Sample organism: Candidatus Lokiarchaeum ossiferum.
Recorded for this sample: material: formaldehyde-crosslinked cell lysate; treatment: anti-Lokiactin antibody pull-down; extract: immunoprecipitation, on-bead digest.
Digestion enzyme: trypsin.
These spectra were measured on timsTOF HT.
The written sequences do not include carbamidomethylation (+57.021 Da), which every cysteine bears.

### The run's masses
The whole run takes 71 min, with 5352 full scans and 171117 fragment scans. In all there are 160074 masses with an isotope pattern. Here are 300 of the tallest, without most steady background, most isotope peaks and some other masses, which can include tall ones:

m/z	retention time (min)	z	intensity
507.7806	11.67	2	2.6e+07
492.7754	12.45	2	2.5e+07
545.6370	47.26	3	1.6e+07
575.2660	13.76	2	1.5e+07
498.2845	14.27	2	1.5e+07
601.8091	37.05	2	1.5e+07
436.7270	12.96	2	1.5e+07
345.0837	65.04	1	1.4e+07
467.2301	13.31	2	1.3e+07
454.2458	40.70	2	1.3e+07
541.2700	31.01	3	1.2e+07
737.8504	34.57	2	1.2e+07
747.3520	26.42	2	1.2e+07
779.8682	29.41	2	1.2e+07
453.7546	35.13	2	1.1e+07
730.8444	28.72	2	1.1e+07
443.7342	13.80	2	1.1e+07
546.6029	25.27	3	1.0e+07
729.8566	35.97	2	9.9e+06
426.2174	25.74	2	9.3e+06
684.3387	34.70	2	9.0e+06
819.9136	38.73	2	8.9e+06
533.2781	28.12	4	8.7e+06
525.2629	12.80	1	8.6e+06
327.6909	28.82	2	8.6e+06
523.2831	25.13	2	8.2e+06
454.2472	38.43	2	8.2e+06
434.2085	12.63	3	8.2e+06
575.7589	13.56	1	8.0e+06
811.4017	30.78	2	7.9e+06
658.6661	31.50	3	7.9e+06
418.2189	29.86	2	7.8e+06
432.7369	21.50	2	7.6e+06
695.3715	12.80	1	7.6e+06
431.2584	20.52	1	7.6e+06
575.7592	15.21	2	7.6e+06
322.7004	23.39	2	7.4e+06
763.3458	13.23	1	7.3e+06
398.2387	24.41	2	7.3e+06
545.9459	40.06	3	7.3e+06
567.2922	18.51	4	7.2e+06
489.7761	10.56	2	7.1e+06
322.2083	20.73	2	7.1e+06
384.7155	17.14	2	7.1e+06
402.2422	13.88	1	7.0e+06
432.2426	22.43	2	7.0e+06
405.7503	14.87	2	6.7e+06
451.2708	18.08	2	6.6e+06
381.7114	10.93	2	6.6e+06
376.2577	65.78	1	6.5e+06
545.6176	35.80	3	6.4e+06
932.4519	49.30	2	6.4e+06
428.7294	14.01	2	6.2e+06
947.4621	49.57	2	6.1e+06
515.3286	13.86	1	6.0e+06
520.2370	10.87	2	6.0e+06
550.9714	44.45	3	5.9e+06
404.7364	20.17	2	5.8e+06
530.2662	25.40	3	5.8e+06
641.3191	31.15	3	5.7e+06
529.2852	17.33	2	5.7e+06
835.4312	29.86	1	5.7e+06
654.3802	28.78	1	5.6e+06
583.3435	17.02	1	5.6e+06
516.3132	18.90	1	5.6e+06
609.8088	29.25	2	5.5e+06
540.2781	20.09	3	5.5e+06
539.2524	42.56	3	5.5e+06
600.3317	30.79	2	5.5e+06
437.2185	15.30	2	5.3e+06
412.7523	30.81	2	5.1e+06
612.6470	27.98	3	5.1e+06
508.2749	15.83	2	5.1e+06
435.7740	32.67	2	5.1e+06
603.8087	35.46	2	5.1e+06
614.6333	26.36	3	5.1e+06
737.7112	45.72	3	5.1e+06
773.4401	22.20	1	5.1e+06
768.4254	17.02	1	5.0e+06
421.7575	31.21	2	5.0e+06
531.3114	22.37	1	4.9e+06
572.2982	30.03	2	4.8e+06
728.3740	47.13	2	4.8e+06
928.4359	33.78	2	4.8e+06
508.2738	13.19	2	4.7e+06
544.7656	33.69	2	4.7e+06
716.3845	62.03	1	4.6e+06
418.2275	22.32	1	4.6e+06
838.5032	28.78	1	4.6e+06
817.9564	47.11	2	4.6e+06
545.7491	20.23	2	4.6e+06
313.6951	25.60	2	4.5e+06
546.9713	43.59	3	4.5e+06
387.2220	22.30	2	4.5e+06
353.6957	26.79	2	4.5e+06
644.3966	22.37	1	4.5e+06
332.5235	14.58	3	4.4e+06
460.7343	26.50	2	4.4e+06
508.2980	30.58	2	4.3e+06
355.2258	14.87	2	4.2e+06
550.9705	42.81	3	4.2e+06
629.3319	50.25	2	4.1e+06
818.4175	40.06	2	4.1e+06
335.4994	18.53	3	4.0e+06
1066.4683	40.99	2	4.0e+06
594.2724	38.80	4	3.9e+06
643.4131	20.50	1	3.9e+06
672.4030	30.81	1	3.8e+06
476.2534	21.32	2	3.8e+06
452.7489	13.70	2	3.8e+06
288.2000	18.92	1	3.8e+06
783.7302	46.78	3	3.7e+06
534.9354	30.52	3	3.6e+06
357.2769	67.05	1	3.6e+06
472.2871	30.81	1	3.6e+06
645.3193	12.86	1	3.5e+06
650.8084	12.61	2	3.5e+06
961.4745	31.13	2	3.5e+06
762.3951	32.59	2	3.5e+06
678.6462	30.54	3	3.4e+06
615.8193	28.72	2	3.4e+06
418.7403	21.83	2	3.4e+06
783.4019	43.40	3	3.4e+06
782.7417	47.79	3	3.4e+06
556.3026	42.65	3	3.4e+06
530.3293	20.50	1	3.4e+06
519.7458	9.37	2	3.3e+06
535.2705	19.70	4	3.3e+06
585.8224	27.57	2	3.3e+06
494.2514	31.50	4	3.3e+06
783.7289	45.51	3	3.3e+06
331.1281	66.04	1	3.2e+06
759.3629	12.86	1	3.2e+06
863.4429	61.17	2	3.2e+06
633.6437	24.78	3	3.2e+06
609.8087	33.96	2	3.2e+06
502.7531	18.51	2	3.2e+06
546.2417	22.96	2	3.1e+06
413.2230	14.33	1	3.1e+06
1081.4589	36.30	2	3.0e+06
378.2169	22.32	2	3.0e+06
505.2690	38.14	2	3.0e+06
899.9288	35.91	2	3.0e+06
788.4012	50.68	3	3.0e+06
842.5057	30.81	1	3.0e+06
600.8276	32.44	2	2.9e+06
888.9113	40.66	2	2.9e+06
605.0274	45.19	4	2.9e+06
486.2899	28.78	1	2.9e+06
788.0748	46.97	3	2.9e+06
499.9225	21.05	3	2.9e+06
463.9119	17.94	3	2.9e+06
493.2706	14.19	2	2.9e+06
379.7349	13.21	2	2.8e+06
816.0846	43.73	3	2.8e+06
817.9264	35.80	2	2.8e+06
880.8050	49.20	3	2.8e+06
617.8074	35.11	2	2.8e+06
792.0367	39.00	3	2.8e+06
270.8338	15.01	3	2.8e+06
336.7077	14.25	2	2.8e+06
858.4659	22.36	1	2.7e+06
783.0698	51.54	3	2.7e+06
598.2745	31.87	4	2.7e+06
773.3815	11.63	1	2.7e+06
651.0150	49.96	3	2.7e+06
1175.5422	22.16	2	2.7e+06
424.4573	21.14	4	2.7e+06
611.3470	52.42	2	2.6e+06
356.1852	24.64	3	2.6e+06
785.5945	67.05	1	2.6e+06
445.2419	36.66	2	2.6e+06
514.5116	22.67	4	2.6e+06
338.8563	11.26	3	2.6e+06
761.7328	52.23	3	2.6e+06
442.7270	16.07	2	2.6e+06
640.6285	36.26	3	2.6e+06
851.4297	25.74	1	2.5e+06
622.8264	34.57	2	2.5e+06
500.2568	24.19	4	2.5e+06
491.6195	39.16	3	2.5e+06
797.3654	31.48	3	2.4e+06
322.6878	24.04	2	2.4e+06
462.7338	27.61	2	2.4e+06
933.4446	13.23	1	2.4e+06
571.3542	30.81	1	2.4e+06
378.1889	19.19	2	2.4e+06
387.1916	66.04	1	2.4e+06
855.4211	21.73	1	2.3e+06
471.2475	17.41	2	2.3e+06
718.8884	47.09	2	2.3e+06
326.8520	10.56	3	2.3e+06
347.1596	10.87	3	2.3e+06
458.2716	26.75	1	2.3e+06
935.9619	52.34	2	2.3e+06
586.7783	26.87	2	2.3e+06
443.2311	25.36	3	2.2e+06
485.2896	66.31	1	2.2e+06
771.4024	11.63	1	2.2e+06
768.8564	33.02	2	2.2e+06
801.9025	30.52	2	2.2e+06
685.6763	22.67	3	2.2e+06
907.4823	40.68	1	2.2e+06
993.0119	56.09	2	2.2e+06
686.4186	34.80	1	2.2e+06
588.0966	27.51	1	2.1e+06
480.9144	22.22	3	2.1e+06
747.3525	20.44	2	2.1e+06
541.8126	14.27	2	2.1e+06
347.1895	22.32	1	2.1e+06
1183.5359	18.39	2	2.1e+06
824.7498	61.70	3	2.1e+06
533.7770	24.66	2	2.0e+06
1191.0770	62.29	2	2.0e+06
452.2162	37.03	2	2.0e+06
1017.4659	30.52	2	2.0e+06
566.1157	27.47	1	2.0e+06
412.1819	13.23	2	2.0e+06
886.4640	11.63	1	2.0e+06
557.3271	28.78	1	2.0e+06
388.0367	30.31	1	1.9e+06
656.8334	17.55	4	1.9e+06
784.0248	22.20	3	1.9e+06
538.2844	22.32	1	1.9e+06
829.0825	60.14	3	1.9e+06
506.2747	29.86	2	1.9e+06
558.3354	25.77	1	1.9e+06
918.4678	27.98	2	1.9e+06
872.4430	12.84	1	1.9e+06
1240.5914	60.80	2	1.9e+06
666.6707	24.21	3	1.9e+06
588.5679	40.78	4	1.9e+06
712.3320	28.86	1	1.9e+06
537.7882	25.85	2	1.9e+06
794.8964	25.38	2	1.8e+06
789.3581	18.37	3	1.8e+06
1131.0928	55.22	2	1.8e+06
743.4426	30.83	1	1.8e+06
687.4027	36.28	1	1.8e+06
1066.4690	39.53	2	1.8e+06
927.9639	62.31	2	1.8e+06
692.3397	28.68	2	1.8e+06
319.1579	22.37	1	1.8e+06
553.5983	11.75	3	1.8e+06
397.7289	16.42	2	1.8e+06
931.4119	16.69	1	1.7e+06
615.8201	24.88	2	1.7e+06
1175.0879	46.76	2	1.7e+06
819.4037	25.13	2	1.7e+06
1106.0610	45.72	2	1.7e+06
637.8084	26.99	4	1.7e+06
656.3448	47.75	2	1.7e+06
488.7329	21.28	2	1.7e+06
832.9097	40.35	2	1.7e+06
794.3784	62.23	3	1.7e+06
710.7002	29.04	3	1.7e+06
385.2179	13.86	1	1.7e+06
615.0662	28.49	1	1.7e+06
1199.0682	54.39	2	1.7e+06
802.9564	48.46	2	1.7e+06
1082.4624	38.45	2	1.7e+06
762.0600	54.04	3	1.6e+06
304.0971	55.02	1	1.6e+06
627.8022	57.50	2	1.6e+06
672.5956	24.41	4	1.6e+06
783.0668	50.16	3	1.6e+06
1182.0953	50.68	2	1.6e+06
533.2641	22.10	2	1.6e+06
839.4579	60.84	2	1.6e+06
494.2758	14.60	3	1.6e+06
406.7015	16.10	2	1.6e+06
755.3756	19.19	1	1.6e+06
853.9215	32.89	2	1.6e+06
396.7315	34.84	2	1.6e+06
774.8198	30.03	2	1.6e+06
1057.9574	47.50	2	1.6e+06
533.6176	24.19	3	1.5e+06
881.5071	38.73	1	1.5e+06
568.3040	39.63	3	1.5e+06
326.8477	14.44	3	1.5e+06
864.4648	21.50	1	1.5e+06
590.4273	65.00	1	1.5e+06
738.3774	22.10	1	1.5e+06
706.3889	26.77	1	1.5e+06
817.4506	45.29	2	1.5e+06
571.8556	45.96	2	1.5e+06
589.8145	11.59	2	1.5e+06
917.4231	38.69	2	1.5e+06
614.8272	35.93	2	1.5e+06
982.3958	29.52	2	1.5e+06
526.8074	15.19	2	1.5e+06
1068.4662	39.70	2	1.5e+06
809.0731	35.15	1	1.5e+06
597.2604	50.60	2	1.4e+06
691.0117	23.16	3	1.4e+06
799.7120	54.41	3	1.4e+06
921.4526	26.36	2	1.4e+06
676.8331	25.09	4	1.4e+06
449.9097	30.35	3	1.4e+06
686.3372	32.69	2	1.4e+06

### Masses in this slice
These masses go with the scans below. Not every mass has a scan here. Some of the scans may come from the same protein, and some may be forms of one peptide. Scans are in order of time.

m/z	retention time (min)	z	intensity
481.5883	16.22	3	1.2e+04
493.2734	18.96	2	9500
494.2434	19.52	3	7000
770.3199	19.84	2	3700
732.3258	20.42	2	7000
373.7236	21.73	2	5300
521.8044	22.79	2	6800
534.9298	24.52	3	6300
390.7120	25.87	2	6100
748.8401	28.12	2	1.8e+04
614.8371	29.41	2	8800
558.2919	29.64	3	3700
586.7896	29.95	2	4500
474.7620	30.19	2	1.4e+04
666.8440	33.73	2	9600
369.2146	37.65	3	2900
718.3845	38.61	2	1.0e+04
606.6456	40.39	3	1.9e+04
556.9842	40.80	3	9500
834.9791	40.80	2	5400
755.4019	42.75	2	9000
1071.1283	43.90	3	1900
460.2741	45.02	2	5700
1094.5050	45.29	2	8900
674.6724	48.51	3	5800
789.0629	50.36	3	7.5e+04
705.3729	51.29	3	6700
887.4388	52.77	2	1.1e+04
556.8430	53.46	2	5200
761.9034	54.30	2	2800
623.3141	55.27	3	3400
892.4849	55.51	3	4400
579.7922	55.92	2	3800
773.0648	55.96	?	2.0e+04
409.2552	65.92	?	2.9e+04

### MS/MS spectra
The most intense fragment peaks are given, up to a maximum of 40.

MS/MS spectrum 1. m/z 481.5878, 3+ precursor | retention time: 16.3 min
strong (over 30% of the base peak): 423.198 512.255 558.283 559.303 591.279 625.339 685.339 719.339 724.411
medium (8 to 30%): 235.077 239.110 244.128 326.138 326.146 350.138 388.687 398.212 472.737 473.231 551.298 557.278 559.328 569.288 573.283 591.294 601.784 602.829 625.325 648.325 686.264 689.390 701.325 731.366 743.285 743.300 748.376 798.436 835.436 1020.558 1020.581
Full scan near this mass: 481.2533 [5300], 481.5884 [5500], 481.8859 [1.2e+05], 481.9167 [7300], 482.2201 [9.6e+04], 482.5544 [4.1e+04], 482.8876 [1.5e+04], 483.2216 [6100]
Suggested sequence: THSPPAQVINHGGK (0.99)
What each peak is:
239.110,b2
244.128,y3-NH3
326.146,b3
398.212,y4
423.198,b4
512.255,y5
559.303,y11++
573.283,b6-H2O
591.294,b6
602.829,y12++
625.339,y6
701.325,b7-H2O
719.339,b7
724.411,y7
835.436,y8-NH3
1020.558,y10

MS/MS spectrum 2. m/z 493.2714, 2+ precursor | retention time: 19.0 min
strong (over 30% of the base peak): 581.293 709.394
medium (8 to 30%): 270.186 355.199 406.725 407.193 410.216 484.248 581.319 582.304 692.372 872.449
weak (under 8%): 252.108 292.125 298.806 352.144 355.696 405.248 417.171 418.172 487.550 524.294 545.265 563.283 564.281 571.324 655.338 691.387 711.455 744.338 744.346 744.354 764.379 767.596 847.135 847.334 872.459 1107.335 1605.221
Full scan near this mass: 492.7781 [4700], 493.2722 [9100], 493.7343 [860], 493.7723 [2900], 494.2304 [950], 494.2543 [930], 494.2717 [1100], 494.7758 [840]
Suggested sequence: LYKPSSYK (0.99)
What each peak is:
355.199,y6++
405.248,b3
484.248,y4
563.283,y5-H2O
571.324,b5-H2O
581.293,y5
691.387,y6-H2O
692.372,y6-NH3
709.394,y6
872.449,y7

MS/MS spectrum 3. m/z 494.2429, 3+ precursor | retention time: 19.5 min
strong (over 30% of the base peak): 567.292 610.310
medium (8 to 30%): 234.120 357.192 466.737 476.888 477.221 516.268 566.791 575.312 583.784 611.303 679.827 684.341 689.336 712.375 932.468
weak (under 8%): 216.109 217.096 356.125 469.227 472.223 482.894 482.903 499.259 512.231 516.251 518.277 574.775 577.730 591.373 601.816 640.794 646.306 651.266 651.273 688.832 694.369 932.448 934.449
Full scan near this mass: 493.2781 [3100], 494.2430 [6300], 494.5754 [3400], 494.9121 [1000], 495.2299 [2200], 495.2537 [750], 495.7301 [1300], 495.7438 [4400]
Suggested sequence: NFSTVGYHGENKK (0.99)
What each peak is:
234.120,a2
466.737,y8++
516.268,y9++
566.791,y10++
575.312,y5
610.310,y11++
694.369,y6-H2O
712.375,y6
932.468,y8

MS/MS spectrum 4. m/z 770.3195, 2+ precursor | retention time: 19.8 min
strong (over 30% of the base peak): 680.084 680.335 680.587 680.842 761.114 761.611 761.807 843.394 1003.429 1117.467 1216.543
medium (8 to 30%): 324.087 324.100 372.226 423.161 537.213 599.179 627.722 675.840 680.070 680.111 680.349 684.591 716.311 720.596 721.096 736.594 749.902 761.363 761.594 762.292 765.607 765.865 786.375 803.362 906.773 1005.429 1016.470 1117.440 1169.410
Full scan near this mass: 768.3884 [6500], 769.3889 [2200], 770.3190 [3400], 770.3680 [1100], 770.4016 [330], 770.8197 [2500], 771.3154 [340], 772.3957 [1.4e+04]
Suggested sequence: YCVNCGGENNPGAK (0.90)
What each peak is:
324.100,b2
372.226,y4
537.213,b4
761.807,precursor-NH3++
786.375,y8
843.394,y9
1003.429,y10
1117.467,y11
1216.543,y12

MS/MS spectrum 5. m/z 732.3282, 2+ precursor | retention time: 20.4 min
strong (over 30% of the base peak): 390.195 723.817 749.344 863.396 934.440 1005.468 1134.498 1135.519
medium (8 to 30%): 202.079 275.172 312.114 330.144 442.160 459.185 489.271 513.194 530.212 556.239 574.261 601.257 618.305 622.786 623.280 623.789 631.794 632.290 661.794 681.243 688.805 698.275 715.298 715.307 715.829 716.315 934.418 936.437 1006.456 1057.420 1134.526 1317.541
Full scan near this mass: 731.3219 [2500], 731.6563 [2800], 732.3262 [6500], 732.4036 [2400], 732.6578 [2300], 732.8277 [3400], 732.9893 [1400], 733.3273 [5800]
Suggested sequence: SNQEAANMEVDQK (0.99)
What each peak is:
202.079,b2
275.172,y2
330.144,b3
390.195,y3
442.160,b4-NH3
459.185,b4
489.271,y4
513.194,b5-NH3
530.212,b5
601.257,b6
618.305,y5
622.786,y11-H2O++
623.280,y11-NH3++
631.794,y11++
688.805,y12++
698.275,b7-NH3
715.298,b7
723.817,precursor-NH3++
749.344,y6
863.396,y7
934.440,y8
1005.468,y9
1057.420,b10-NH3
1134.498,y10
1317.541,b12

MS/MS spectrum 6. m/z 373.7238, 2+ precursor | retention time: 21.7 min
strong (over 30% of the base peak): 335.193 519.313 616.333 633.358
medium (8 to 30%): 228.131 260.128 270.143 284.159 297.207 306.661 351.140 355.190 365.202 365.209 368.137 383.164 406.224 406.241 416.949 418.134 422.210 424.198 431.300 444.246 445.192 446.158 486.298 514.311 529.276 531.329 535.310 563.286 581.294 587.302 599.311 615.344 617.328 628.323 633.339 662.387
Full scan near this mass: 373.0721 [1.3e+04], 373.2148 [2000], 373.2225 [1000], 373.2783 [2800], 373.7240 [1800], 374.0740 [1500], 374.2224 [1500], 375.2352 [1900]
Suggested sequence: LNLATSK (0.90)
What each peak is:
228.131,b2
335.193,y3
365.209,precursor-NH3++
406.224,y4
519.313,y5
615.344,y6-H2O
616.333,y6-NH3
633.358,y6

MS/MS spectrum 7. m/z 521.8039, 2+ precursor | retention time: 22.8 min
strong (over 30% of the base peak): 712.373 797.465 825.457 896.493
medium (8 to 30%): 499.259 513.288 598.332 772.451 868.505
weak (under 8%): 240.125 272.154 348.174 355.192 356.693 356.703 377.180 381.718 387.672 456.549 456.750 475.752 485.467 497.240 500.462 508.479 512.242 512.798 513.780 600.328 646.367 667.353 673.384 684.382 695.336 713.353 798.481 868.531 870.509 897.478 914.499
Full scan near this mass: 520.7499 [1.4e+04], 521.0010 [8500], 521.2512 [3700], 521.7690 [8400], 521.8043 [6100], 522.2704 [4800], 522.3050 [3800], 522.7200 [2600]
Suggested sequence: NRVEVNLAK (0.99)
What each peak is:
348.174,b6-NH3++
356.693,b6++
499.259,b4
512.798,precursor-H2O++
513.288,precursor-NH3++
598.332,b5
673.384,y6
684.382,a6
695.336,b6-NH3
712.373,b6
772.451,y7
797.465,a7
825.457,b7
896.493,b8

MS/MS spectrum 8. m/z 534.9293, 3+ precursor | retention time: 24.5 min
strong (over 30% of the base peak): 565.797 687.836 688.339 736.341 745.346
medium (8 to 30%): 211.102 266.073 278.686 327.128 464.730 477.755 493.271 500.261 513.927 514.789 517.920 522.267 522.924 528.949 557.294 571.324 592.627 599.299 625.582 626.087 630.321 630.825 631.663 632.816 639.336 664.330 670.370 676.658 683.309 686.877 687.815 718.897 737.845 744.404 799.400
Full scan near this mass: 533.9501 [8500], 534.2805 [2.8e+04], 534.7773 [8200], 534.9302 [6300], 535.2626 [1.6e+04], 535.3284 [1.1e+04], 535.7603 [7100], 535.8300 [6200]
Suggested sequence: LDDENAEIRETAAR (0.90)
What each peak is:
500.261,y9-NH3++
557.294,y10-NH3++
565.797,y10++
630.321,y11++
687.836,y12++
688.339,y12++ isotope
736.341,y13-H2O++
745.346,y13++

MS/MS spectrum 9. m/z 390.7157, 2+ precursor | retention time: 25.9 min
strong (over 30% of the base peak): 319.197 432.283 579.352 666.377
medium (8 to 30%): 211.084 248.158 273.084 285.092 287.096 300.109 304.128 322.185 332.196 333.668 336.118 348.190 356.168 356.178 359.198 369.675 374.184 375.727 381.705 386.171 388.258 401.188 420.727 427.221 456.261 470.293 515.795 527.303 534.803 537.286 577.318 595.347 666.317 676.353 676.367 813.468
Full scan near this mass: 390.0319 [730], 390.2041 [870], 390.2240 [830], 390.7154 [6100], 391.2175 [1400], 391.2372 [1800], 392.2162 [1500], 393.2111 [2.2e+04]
Suggested sequence: NSFLATK (0.99)
What each peak is:
248.158,y2
319.197,y3
332.196,internal-FLA
348.190,internal-SFL
381.705,precursor-H2O++
432.283,y4
579.352,y5
666.377,y6

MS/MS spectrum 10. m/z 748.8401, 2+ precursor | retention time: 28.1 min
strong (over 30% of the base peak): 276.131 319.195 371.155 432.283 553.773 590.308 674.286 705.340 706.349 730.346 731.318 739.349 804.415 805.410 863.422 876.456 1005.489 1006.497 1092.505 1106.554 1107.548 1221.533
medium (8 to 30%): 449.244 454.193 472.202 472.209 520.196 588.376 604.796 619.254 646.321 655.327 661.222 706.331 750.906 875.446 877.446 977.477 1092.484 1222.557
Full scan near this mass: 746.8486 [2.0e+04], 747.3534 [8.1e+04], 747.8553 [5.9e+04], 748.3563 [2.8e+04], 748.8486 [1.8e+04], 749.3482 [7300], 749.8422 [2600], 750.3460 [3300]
Suggested sequence: FQEDNCDGVITAK (0.99)
What each peak is:
276.131,b2
319.195,y3
432.283,y4
520.196,b4
588.376,y6
863.422,y8
977.477,y9
1092.505,y10
1221.533,y11
Probable second peptide in the scan: GETTTEAVDAATAEK/2 at m/z 747.35, with y6 590.308, b6 619.254, y7 705.340, y9 875.446

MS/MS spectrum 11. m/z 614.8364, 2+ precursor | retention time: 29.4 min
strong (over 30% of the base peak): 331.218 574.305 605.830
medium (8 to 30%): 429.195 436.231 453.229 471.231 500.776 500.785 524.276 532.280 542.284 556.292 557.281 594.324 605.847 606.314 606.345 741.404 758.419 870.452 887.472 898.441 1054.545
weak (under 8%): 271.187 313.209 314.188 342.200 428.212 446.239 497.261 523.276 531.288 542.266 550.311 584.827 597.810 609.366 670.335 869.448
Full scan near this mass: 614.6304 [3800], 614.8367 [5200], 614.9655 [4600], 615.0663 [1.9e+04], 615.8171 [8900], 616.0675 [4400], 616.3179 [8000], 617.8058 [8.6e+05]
Suggested sequence: EVLEAIGADRR (0.99)
What each peak is:
313.209,y2-H2O
314.188,y2-NH3
331.218,y2
342.200,b3
446.239,y3
453.229,b4-H2O
500.785,y9++
524.276,b5-H2O
542.284,b5
550.311,y10++
556.292,y5-H2O
557.281,y5-NH3
574.305,y5
605.830,precursor-H2O++
606.314,precursor-NH3++
741.404,y7-NH3
758.419,y7
869.448,y8-H2O
870.452,y8-NH3
887.472,y8
898.441,b9
1054.545,b10

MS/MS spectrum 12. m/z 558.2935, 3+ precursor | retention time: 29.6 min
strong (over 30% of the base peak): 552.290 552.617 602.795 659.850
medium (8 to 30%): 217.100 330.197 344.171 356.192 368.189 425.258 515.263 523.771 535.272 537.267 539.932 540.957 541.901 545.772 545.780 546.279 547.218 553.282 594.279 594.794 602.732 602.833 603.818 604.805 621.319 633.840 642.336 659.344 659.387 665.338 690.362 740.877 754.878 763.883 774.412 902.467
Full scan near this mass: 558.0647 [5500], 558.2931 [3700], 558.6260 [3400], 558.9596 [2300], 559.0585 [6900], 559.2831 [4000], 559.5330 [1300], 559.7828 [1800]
Suggested sequence: QNLLNTSQDRLNEK (0.99)
What each peak is:
330.197,y5++
356.192,b3
537.267,y9-NH3++
545.780,y9++
546.279,y9++ isotope
552.290,precursor-H2O+++
552.617,precursor-NH3+++
594.279,y10-NH3++
602.795,y10++
642.336,b11++
659.344,y11++
659.387,y5
659.850,y11++ isotope
690.362,b12-H2O++
754.878,b13-H2O++
763.883,b13++
774.412,y6
902.467,y7

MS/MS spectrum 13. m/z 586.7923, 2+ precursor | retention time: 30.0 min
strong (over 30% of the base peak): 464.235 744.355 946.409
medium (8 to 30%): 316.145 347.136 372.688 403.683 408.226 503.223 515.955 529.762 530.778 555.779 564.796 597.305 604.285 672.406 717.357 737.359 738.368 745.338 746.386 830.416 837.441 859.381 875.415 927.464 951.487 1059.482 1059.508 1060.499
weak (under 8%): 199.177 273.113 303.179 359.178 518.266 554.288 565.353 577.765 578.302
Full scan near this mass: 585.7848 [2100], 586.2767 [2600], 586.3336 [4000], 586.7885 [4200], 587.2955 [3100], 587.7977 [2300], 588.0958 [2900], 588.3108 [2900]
Suggested sequence: ILSDPEDEVR (0.99)
What each peak is:
199.177,a2
518.266,y4
744.355,y6
859.381,y7
946.409,y8
1059.482,y9

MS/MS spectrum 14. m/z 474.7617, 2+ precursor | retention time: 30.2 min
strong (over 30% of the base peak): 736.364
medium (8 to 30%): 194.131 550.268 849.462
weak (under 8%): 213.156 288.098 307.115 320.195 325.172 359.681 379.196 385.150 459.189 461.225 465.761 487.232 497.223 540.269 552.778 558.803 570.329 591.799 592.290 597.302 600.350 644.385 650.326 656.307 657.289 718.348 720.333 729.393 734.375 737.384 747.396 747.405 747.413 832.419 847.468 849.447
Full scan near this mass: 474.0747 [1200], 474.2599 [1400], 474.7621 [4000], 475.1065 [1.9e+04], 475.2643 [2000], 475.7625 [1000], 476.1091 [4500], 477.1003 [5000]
Suggested sequence: VLSVGNMTK (0.99)
What each peak is:
213.156,b2
325.172,y6++
359.681,y7-H2O++
379.196,y3
465.761,precursor-H2O++
550.268,y5
570.329,b6
718.348,y7-H2O
736.364,y7
832.419,y8-NH3
849.447,y8

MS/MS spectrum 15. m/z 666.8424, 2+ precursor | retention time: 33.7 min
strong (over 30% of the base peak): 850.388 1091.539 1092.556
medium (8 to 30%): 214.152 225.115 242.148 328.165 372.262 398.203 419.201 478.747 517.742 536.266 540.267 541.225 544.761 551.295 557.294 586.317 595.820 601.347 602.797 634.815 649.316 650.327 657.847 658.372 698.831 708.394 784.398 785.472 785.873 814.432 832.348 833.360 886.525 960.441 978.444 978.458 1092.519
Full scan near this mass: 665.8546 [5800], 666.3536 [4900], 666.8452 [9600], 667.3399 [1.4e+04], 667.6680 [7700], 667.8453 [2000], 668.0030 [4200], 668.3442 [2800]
Suggested sequence: IQLQPDNVDYK (0.90)
What each peak is:
214.152,a2
242.148,b2
541.225,internal-PDNVD
657.847,precursor-H2O++
833.360,y7-NH3
850.388,y7
960.441,y8-H2O
978.458,y8
1091.539,y9

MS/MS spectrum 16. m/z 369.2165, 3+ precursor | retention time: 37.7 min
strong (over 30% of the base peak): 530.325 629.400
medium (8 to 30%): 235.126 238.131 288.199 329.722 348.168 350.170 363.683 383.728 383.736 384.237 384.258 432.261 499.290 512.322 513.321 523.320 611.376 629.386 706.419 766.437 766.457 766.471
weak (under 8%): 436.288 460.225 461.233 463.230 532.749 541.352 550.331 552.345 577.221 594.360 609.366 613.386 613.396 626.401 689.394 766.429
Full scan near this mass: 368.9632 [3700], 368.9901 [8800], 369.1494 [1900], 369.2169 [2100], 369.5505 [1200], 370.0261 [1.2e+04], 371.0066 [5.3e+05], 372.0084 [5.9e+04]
Suggested sequence: EIPHVEIIR (0.99)
What each peak is:
288.199,y2
383.736,y6++
384.258,y3-NH3
432.261,y7++
463.230,internal-PHVE
512.322,y4-H2O
530.325,y4
611.376,y5-H2O
629.400,y5
766.457,y6

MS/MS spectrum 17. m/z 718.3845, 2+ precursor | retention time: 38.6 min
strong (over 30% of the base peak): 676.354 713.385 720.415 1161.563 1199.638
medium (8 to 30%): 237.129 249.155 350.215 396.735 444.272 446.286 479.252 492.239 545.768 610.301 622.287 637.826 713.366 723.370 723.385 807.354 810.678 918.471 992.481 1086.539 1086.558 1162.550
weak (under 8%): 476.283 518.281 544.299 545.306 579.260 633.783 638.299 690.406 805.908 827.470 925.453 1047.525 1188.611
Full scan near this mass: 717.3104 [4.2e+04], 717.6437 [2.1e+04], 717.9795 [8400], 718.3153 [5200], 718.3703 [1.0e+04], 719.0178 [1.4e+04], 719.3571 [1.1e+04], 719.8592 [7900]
Suggested sequence: HVIEMLPGDPVTK (0.99)
What each peak is:
350.215,b3
479.252,b4
610.301,b5
713.385,y7
723.385,b6
992.481,b9
1086.558,y10
1188.611,b11
1199.638,y11

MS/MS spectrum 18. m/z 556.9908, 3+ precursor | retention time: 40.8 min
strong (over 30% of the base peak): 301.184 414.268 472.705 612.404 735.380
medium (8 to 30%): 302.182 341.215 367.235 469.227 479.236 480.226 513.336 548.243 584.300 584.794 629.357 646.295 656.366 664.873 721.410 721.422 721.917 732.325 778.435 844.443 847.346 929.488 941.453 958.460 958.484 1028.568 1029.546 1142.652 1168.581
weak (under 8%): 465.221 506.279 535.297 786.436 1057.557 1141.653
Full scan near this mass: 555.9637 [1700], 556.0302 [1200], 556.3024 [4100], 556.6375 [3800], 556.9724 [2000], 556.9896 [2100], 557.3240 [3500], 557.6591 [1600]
Suggested sequence: LNLATSKDDVVVIPGK (0.99)
What each peak is:
301.184,y3
341.215,b3
367.235,internal-VIPG
414.268,y4
513.336,y5
612.404,y6
629.357,y12++
656.366,y13-NH3++
664.873,y13++
721.422,y14++
778.435,y15++
941.453,b9-NH3
958.484,b9
1029.546,a10
1057.557,b10

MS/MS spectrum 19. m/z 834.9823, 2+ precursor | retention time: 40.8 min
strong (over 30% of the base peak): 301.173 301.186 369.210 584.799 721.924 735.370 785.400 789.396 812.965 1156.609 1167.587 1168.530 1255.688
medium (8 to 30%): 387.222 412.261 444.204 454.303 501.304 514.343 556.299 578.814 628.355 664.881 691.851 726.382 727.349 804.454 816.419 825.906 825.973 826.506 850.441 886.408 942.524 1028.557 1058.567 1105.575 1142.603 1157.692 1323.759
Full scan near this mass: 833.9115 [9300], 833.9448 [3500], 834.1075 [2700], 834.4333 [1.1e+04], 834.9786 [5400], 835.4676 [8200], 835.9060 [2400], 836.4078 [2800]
Suggested sequence: LNLATSKDDVVVIPGK (0.90)
What each peak is:
301.186,y3
412.261,b4
578.814,b11++
628.355,b12++
664.881,y13++
825.973,precursor-H2O++
826.506,y8
1156.609,b11
1255.688,b12

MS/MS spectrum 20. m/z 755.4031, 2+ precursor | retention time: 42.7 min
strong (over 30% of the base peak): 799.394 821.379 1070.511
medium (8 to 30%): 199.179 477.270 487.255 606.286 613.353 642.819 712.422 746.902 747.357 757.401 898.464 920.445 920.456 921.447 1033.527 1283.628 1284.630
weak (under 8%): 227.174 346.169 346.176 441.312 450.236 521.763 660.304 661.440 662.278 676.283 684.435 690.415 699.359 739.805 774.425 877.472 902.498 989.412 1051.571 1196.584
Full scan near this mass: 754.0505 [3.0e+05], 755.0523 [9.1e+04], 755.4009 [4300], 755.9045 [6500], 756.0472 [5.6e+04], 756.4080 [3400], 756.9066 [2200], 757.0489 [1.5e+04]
Suggested sequence: IISYLVSQGCEIK (0.99)
What each peak is:
199.179,a2
227.174,b2
477.270,b4
606.286,y5
821.379,y7
920.445,y8
1033.527,y9
1196.584,y10
1283.628,y11

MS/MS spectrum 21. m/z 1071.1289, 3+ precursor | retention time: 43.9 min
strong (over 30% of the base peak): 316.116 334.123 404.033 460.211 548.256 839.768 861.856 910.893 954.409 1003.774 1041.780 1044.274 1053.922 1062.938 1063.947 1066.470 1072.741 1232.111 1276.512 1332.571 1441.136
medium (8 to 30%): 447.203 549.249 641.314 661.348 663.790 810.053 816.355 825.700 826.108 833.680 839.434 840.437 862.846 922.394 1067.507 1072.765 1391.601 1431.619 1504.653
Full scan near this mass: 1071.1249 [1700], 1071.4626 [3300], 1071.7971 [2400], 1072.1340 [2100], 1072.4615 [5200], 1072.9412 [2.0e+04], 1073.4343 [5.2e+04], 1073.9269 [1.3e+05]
Suggested sequence: TVVAREDDCVGCQACVSGCPEEAITIEDA (0.90)
What each peak is:
316.116,y3-H2O
334.123,y3
447.203,y4
548.256,y5
641.314,internal-PEEAIT
661.348,y6
910.893,b16++
954.409,b17++
1053.922,b19-H2O++
1062.938,b19++
1332.571,b24++
1391.601,y13

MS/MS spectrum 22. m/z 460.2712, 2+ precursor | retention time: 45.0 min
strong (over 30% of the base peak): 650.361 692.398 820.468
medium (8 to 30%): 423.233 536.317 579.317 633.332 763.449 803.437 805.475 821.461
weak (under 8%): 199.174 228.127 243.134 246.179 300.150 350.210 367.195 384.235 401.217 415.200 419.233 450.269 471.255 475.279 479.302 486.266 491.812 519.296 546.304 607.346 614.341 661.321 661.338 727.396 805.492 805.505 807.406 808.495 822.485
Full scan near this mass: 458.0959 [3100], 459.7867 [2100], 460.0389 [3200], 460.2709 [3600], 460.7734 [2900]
Suggested sequence: VGINIFTR (0.99)
What each peak is:
367.195,b4-NH3
423.233,y3
479.302,b5-H2O
519.296,y4-NH3
536.317,y4
633.332,y5-NH3
650.361,y5
763.449,y6
803.437,y7-NH3
820.468,y7

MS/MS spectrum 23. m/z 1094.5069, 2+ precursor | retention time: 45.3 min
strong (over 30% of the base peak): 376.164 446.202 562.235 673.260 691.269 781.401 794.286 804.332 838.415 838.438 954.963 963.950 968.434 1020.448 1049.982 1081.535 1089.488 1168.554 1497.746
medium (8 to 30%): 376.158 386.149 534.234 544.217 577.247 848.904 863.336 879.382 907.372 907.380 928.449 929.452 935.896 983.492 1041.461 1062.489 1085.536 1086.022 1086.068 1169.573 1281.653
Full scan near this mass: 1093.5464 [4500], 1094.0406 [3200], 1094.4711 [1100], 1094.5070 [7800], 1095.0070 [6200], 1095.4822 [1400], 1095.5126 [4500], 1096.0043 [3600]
Suggested sequence: not identified

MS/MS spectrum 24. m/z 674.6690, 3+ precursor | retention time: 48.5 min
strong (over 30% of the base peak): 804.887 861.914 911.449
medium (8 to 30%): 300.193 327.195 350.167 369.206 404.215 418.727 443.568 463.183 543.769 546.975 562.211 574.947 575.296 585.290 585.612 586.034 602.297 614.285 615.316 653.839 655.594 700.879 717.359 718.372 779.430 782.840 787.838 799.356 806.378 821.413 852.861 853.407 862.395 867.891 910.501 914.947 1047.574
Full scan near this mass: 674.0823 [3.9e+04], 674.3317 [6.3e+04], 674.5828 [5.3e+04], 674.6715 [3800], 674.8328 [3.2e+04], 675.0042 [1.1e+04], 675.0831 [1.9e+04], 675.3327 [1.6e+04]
Suggested sequence: SLVNPDDYAHVYALGYPK (0.90)
What each peak is:
300.193,b3
574.947,y15+++
804.887,y14++
853.407,y15-NH3++
861.914,y15++
910.501,y8
911.449,y16++
1047.574,y9

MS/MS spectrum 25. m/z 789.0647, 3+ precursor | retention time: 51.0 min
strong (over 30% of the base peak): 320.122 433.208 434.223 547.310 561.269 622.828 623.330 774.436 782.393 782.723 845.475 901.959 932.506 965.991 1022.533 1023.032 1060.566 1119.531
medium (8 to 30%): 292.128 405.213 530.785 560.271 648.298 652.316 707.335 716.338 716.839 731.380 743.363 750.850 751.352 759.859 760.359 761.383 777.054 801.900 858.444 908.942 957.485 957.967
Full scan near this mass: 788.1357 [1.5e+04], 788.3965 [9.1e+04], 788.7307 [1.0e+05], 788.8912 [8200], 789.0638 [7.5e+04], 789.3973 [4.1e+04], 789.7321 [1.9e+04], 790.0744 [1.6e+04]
Suggested sequence: TMWLLRSSVNDIGDDWKATR picked at isotope +1 (0.30); else something else (0.70)
What each peak is:
652.316,b11++
782.723,precursor-H2O+++
957.485,b8-H2O

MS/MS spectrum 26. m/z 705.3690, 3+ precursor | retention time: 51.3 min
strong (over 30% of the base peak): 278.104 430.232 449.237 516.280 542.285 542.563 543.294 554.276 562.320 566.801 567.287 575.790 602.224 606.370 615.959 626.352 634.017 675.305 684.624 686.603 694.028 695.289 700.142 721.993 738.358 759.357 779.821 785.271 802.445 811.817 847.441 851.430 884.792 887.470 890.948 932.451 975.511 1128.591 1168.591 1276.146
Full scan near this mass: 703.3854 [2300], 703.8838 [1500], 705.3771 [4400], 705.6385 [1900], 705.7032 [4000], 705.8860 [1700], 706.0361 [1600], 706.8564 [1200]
Suggested sequence: SLETHILEGSTVGDILSQSK (0.60); else something else (0.40)
What each peak is:
449.237,y4
562.320,y5
575.790,b11-H2O++
847.441,y8
975.511,b19-H2O++
1168.591,b11

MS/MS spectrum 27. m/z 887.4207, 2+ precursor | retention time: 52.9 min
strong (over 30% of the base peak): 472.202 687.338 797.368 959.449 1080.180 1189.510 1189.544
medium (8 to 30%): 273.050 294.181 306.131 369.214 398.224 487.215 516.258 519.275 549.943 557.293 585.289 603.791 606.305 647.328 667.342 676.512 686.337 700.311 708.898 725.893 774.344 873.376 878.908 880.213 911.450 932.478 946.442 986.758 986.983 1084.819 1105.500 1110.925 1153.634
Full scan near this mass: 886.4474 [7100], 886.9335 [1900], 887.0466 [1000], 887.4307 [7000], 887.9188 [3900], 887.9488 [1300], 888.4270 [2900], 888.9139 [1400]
Suggested sequence: NIEDITEPEFYEFK (0.90)
What each peak is:
294.181,y2
472.202,b4
557.293,a5
585.289,b5
686.337,b6
797.368,b7-H2O
878.908,precursor-NH3++
959.449,y7
1189.544,y9

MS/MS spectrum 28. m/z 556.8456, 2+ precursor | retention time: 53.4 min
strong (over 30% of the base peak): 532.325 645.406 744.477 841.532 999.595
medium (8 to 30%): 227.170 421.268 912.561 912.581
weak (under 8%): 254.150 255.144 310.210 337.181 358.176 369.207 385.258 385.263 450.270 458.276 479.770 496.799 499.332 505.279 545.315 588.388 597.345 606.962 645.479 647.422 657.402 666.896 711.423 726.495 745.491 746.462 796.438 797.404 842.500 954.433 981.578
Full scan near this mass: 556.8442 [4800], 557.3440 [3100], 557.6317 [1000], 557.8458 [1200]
Suggested sequence: ISAPVLFIPR (0.99)
What each peak is:
254.150,b3-H2O
255.144,y2-NH3
369.207,b4
385.258,y3
421.268,y7++
450.270,b5-H2O
532.325,y4
645.406,y5
744.477,y6
841.532,b8
912.561,y8
981.578,y9-H2O
999.595,y9

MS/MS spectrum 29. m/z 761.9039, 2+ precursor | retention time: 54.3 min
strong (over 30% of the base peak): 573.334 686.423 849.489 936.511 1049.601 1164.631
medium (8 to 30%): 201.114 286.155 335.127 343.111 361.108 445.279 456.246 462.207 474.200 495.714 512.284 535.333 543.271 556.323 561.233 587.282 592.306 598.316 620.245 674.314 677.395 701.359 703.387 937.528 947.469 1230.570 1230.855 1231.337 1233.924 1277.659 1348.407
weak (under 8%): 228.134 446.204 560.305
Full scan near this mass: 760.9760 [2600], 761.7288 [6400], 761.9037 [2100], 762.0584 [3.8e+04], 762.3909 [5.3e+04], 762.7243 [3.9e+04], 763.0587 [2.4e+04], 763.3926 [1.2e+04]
Suggested sequence: GGMIDLSYIQQVAK (0.98)
What each peak is:
228.134,internal-QV
445.279,y4
446.204,a5
474.200,b5
573.334,y5
587.282,b6
674.314,b7
686.423,y6
849.489,y7
936.511,y8
1049.601,y9
1164.631,y10

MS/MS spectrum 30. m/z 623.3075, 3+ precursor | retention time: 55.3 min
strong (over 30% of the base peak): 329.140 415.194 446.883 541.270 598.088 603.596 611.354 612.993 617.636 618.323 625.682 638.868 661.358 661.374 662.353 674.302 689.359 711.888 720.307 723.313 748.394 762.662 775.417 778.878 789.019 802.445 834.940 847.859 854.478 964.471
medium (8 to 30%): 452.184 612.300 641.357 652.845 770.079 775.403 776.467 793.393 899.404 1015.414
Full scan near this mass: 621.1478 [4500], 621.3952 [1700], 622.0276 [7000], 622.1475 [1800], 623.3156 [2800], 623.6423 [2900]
Suggested sequence: KAGIDFGLCMNPEFLR (0.90)
What each peak is:
617.636,precursor-NH3+++
661.374,y5
689.359,b7
775.403,y6
802.445,b8

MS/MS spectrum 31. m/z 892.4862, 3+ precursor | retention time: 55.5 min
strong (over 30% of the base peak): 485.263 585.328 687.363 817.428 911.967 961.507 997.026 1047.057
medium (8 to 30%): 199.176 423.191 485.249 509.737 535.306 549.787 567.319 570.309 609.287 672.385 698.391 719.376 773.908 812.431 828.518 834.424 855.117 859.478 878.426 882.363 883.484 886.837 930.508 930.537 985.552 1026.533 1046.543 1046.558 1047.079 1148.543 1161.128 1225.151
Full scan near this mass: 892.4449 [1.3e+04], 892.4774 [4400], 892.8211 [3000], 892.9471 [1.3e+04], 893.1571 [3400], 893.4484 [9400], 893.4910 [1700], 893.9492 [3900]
Suggested sequence: ILEEVVAVNHTQYLHLIDLAQEK (0.90)
What each peak is:
485.263,b4
911.967,y15++
930.508,b16++
961.507,y16++
997.026,y17++
1046.558,y18++
1225.151,y21++

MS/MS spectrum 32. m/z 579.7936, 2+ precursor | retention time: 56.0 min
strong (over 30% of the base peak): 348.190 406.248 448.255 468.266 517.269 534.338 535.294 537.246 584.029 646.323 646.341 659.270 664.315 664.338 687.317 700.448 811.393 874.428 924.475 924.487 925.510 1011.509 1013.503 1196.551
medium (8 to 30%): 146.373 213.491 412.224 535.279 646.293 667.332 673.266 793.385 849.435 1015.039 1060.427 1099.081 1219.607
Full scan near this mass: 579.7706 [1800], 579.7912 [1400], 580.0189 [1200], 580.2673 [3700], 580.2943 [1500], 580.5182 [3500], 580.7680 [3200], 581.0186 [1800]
Suggested sequence: FSIFESPFGK (0.99)
What each peak is:
348.190,b3
448.255,y4
517.269,y5-H2O
535.294,y5
646.323,y6-H2O
664.338,y6
793.385,y7-H2O
811.393,y7
924.487,y8
1011.509,y9

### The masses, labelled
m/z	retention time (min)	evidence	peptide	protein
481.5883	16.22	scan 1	THSPPAQVINHGGK	Bifunctional protein GlmU (A0ABY6HJY3)
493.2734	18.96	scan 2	LYKPSSYK	ABC transmembrane type-1 domain-containing protein (A0ABY6HLP9)
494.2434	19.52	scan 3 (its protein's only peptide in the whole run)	NFSTVGYHGENKK	Uncharacterized protein (A0ABY6HUF2) (rests on one peptide)
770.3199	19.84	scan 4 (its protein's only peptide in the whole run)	YCVNCGGENNPGAK	TM2 domain-containing protein (A0ABY6HUP5) (rests on one peptide)
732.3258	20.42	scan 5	SNQEAANMEVDQK	Replication factor A (A0ABY6HUW6)
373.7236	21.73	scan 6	LNLATSK	50S ribosomal protein L18e (A0ABY6HW51)
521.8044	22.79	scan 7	NRVEVNLAK	50S ribosomal protein L18e (A0ABY6HW51)
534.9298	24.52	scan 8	LDDENAEIRETAAR	CN hydrolase domain-containing protein (A0ABY6HT45)
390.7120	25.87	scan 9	NSFLATK	UDP-glucose 6-dehydrogenase (A0ABY6HWD6)
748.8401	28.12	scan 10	FQEDNCDGVITAK	Bifunctional protein GlmU (A0ABY6HJY3)
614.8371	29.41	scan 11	EVLEAIGADRR	UDP-glucose 6-dehydrogenase (A0ABY6HWD6)
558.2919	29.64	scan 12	QNLLNTSQDRLNEK	CN hydrolase domain-containing protein (A0ABY6HT45)
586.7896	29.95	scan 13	ILSDPEDEVR	CN hydrolase domain-containing protein (A0ABY6HT45)
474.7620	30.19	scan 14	VLSVGNMTK	50S ribosomal protein L18e (A0ABY6HW51)
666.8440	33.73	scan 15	IQLQPDNVDYK	Replication factor A (A0ABY6HUW6)
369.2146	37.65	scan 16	EIPHVEIIR	L-lysine 2,3-aminomutase (A0ABY6HS13)
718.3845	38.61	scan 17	HVIEMLPGDPVTK	Bifunctional protein GlmU (A0ABY6HJY3)
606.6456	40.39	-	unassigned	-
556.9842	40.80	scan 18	LNLATSKDDVVVIPGK	50S ribosomal protein L18e (A0ABY6HW51)
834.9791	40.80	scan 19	LNLATSKDDVVVIPGK	50S ribosomal protein L18e (A0ABY6HW51)
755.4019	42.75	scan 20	IISYLVSQGCEIK	UDP-glucose 6-dehydrogenase (A0ABY6HWD6)
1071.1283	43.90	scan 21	TVVAREDDCVGCQACVSGCPEEAITIEDA	Ferredoxin (A0ABY6HMV2)
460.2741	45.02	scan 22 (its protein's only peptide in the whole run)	VGINIFTR	AVD of Gallus gallus, a contaminant (rests on one peptide)
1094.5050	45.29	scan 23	unassigned	-
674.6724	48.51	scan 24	SLVNPDDYAHVYALGYPK	UDP-glucose 6-dehydrogenase (A0ABY6HWD6)
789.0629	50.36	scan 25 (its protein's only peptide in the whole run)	TMWLLRSSVNDIGDDWKATR picked at isotope +1 (only a guess)	AVD of Gallus gallus, a contaminant, if the peptide is right (rests on one peptide)
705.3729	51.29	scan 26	SLETHILEGSTVGDILSQSK (uncertain)	Uncharacterized protein (A0ABY6HQQ5), if the peptide is right
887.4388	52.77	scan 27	NIEDITEPEFYEFK	Replication factor A (A0ABY6HUW6)
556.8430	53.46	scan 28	ISAPVLFIPR	Uncharacterized protein (A0ABY6HQQ5)
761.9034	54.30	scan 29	GGMIDLSYIQQVAK	UDP-glucose 6-dehydrogenase (A0ABY6HWD6)
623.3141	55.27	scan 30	KAGIDFGLCMNPEFLR	UDP-glucose 6-dehydrogenase (A0ABY6HWD6)
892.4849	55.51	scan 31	ILEEVVAVNHTQYLHLIDLAQEK	UDP-glucose 6-dehydrogenase (A0ABY6HWD6)
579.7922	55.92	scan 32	FSIFESPFGK	CN hydrolase domain-containing protein (A0ABY6HT45)
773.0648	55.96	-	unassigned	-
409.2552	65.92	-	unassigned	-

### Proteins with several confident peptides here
- Scans 1, 10 and 17: 3 peptides of Bifunctional protein GlmU (NEF87_000117, A0ABY6HJY3). These scans cover residues 125-137 and 239-265 of its 442 residues.
- Scans 5, 15 and 27: 3 peptides of Replication factor A (NEF87_002666, A0ABY6HUW6). These scans cover residues 55-67, 163-173 and 431-444 of its 579 residues.
- Scans 6, 7, 14, 18 and 19: 4 peptides of 50S ribosomal protein L18e (NEF87_004043, A0ABY6HW51). These scans cover residues 41-74 of its 118 residues.
- Scans 8, 12, 13 and 32: 4 peptides of CN hydrolase domain-containing protein (NEF87_002976, A0ABY6HT45). These scans cover residues 106-115, 265-278, 510-523 and 794-803 of its 907 residues.
- Scans 9, 11, 20, 24, 29, 30 and 31: 7 peptides of UDP-glucose 6-dehydrogenase (NEF87_004130, A0ABY6HWD6). These scans cover residues 91-104, 145-160, 215-221, 241-251, 288-310, 341-353 and 417-434 of its 435 residues.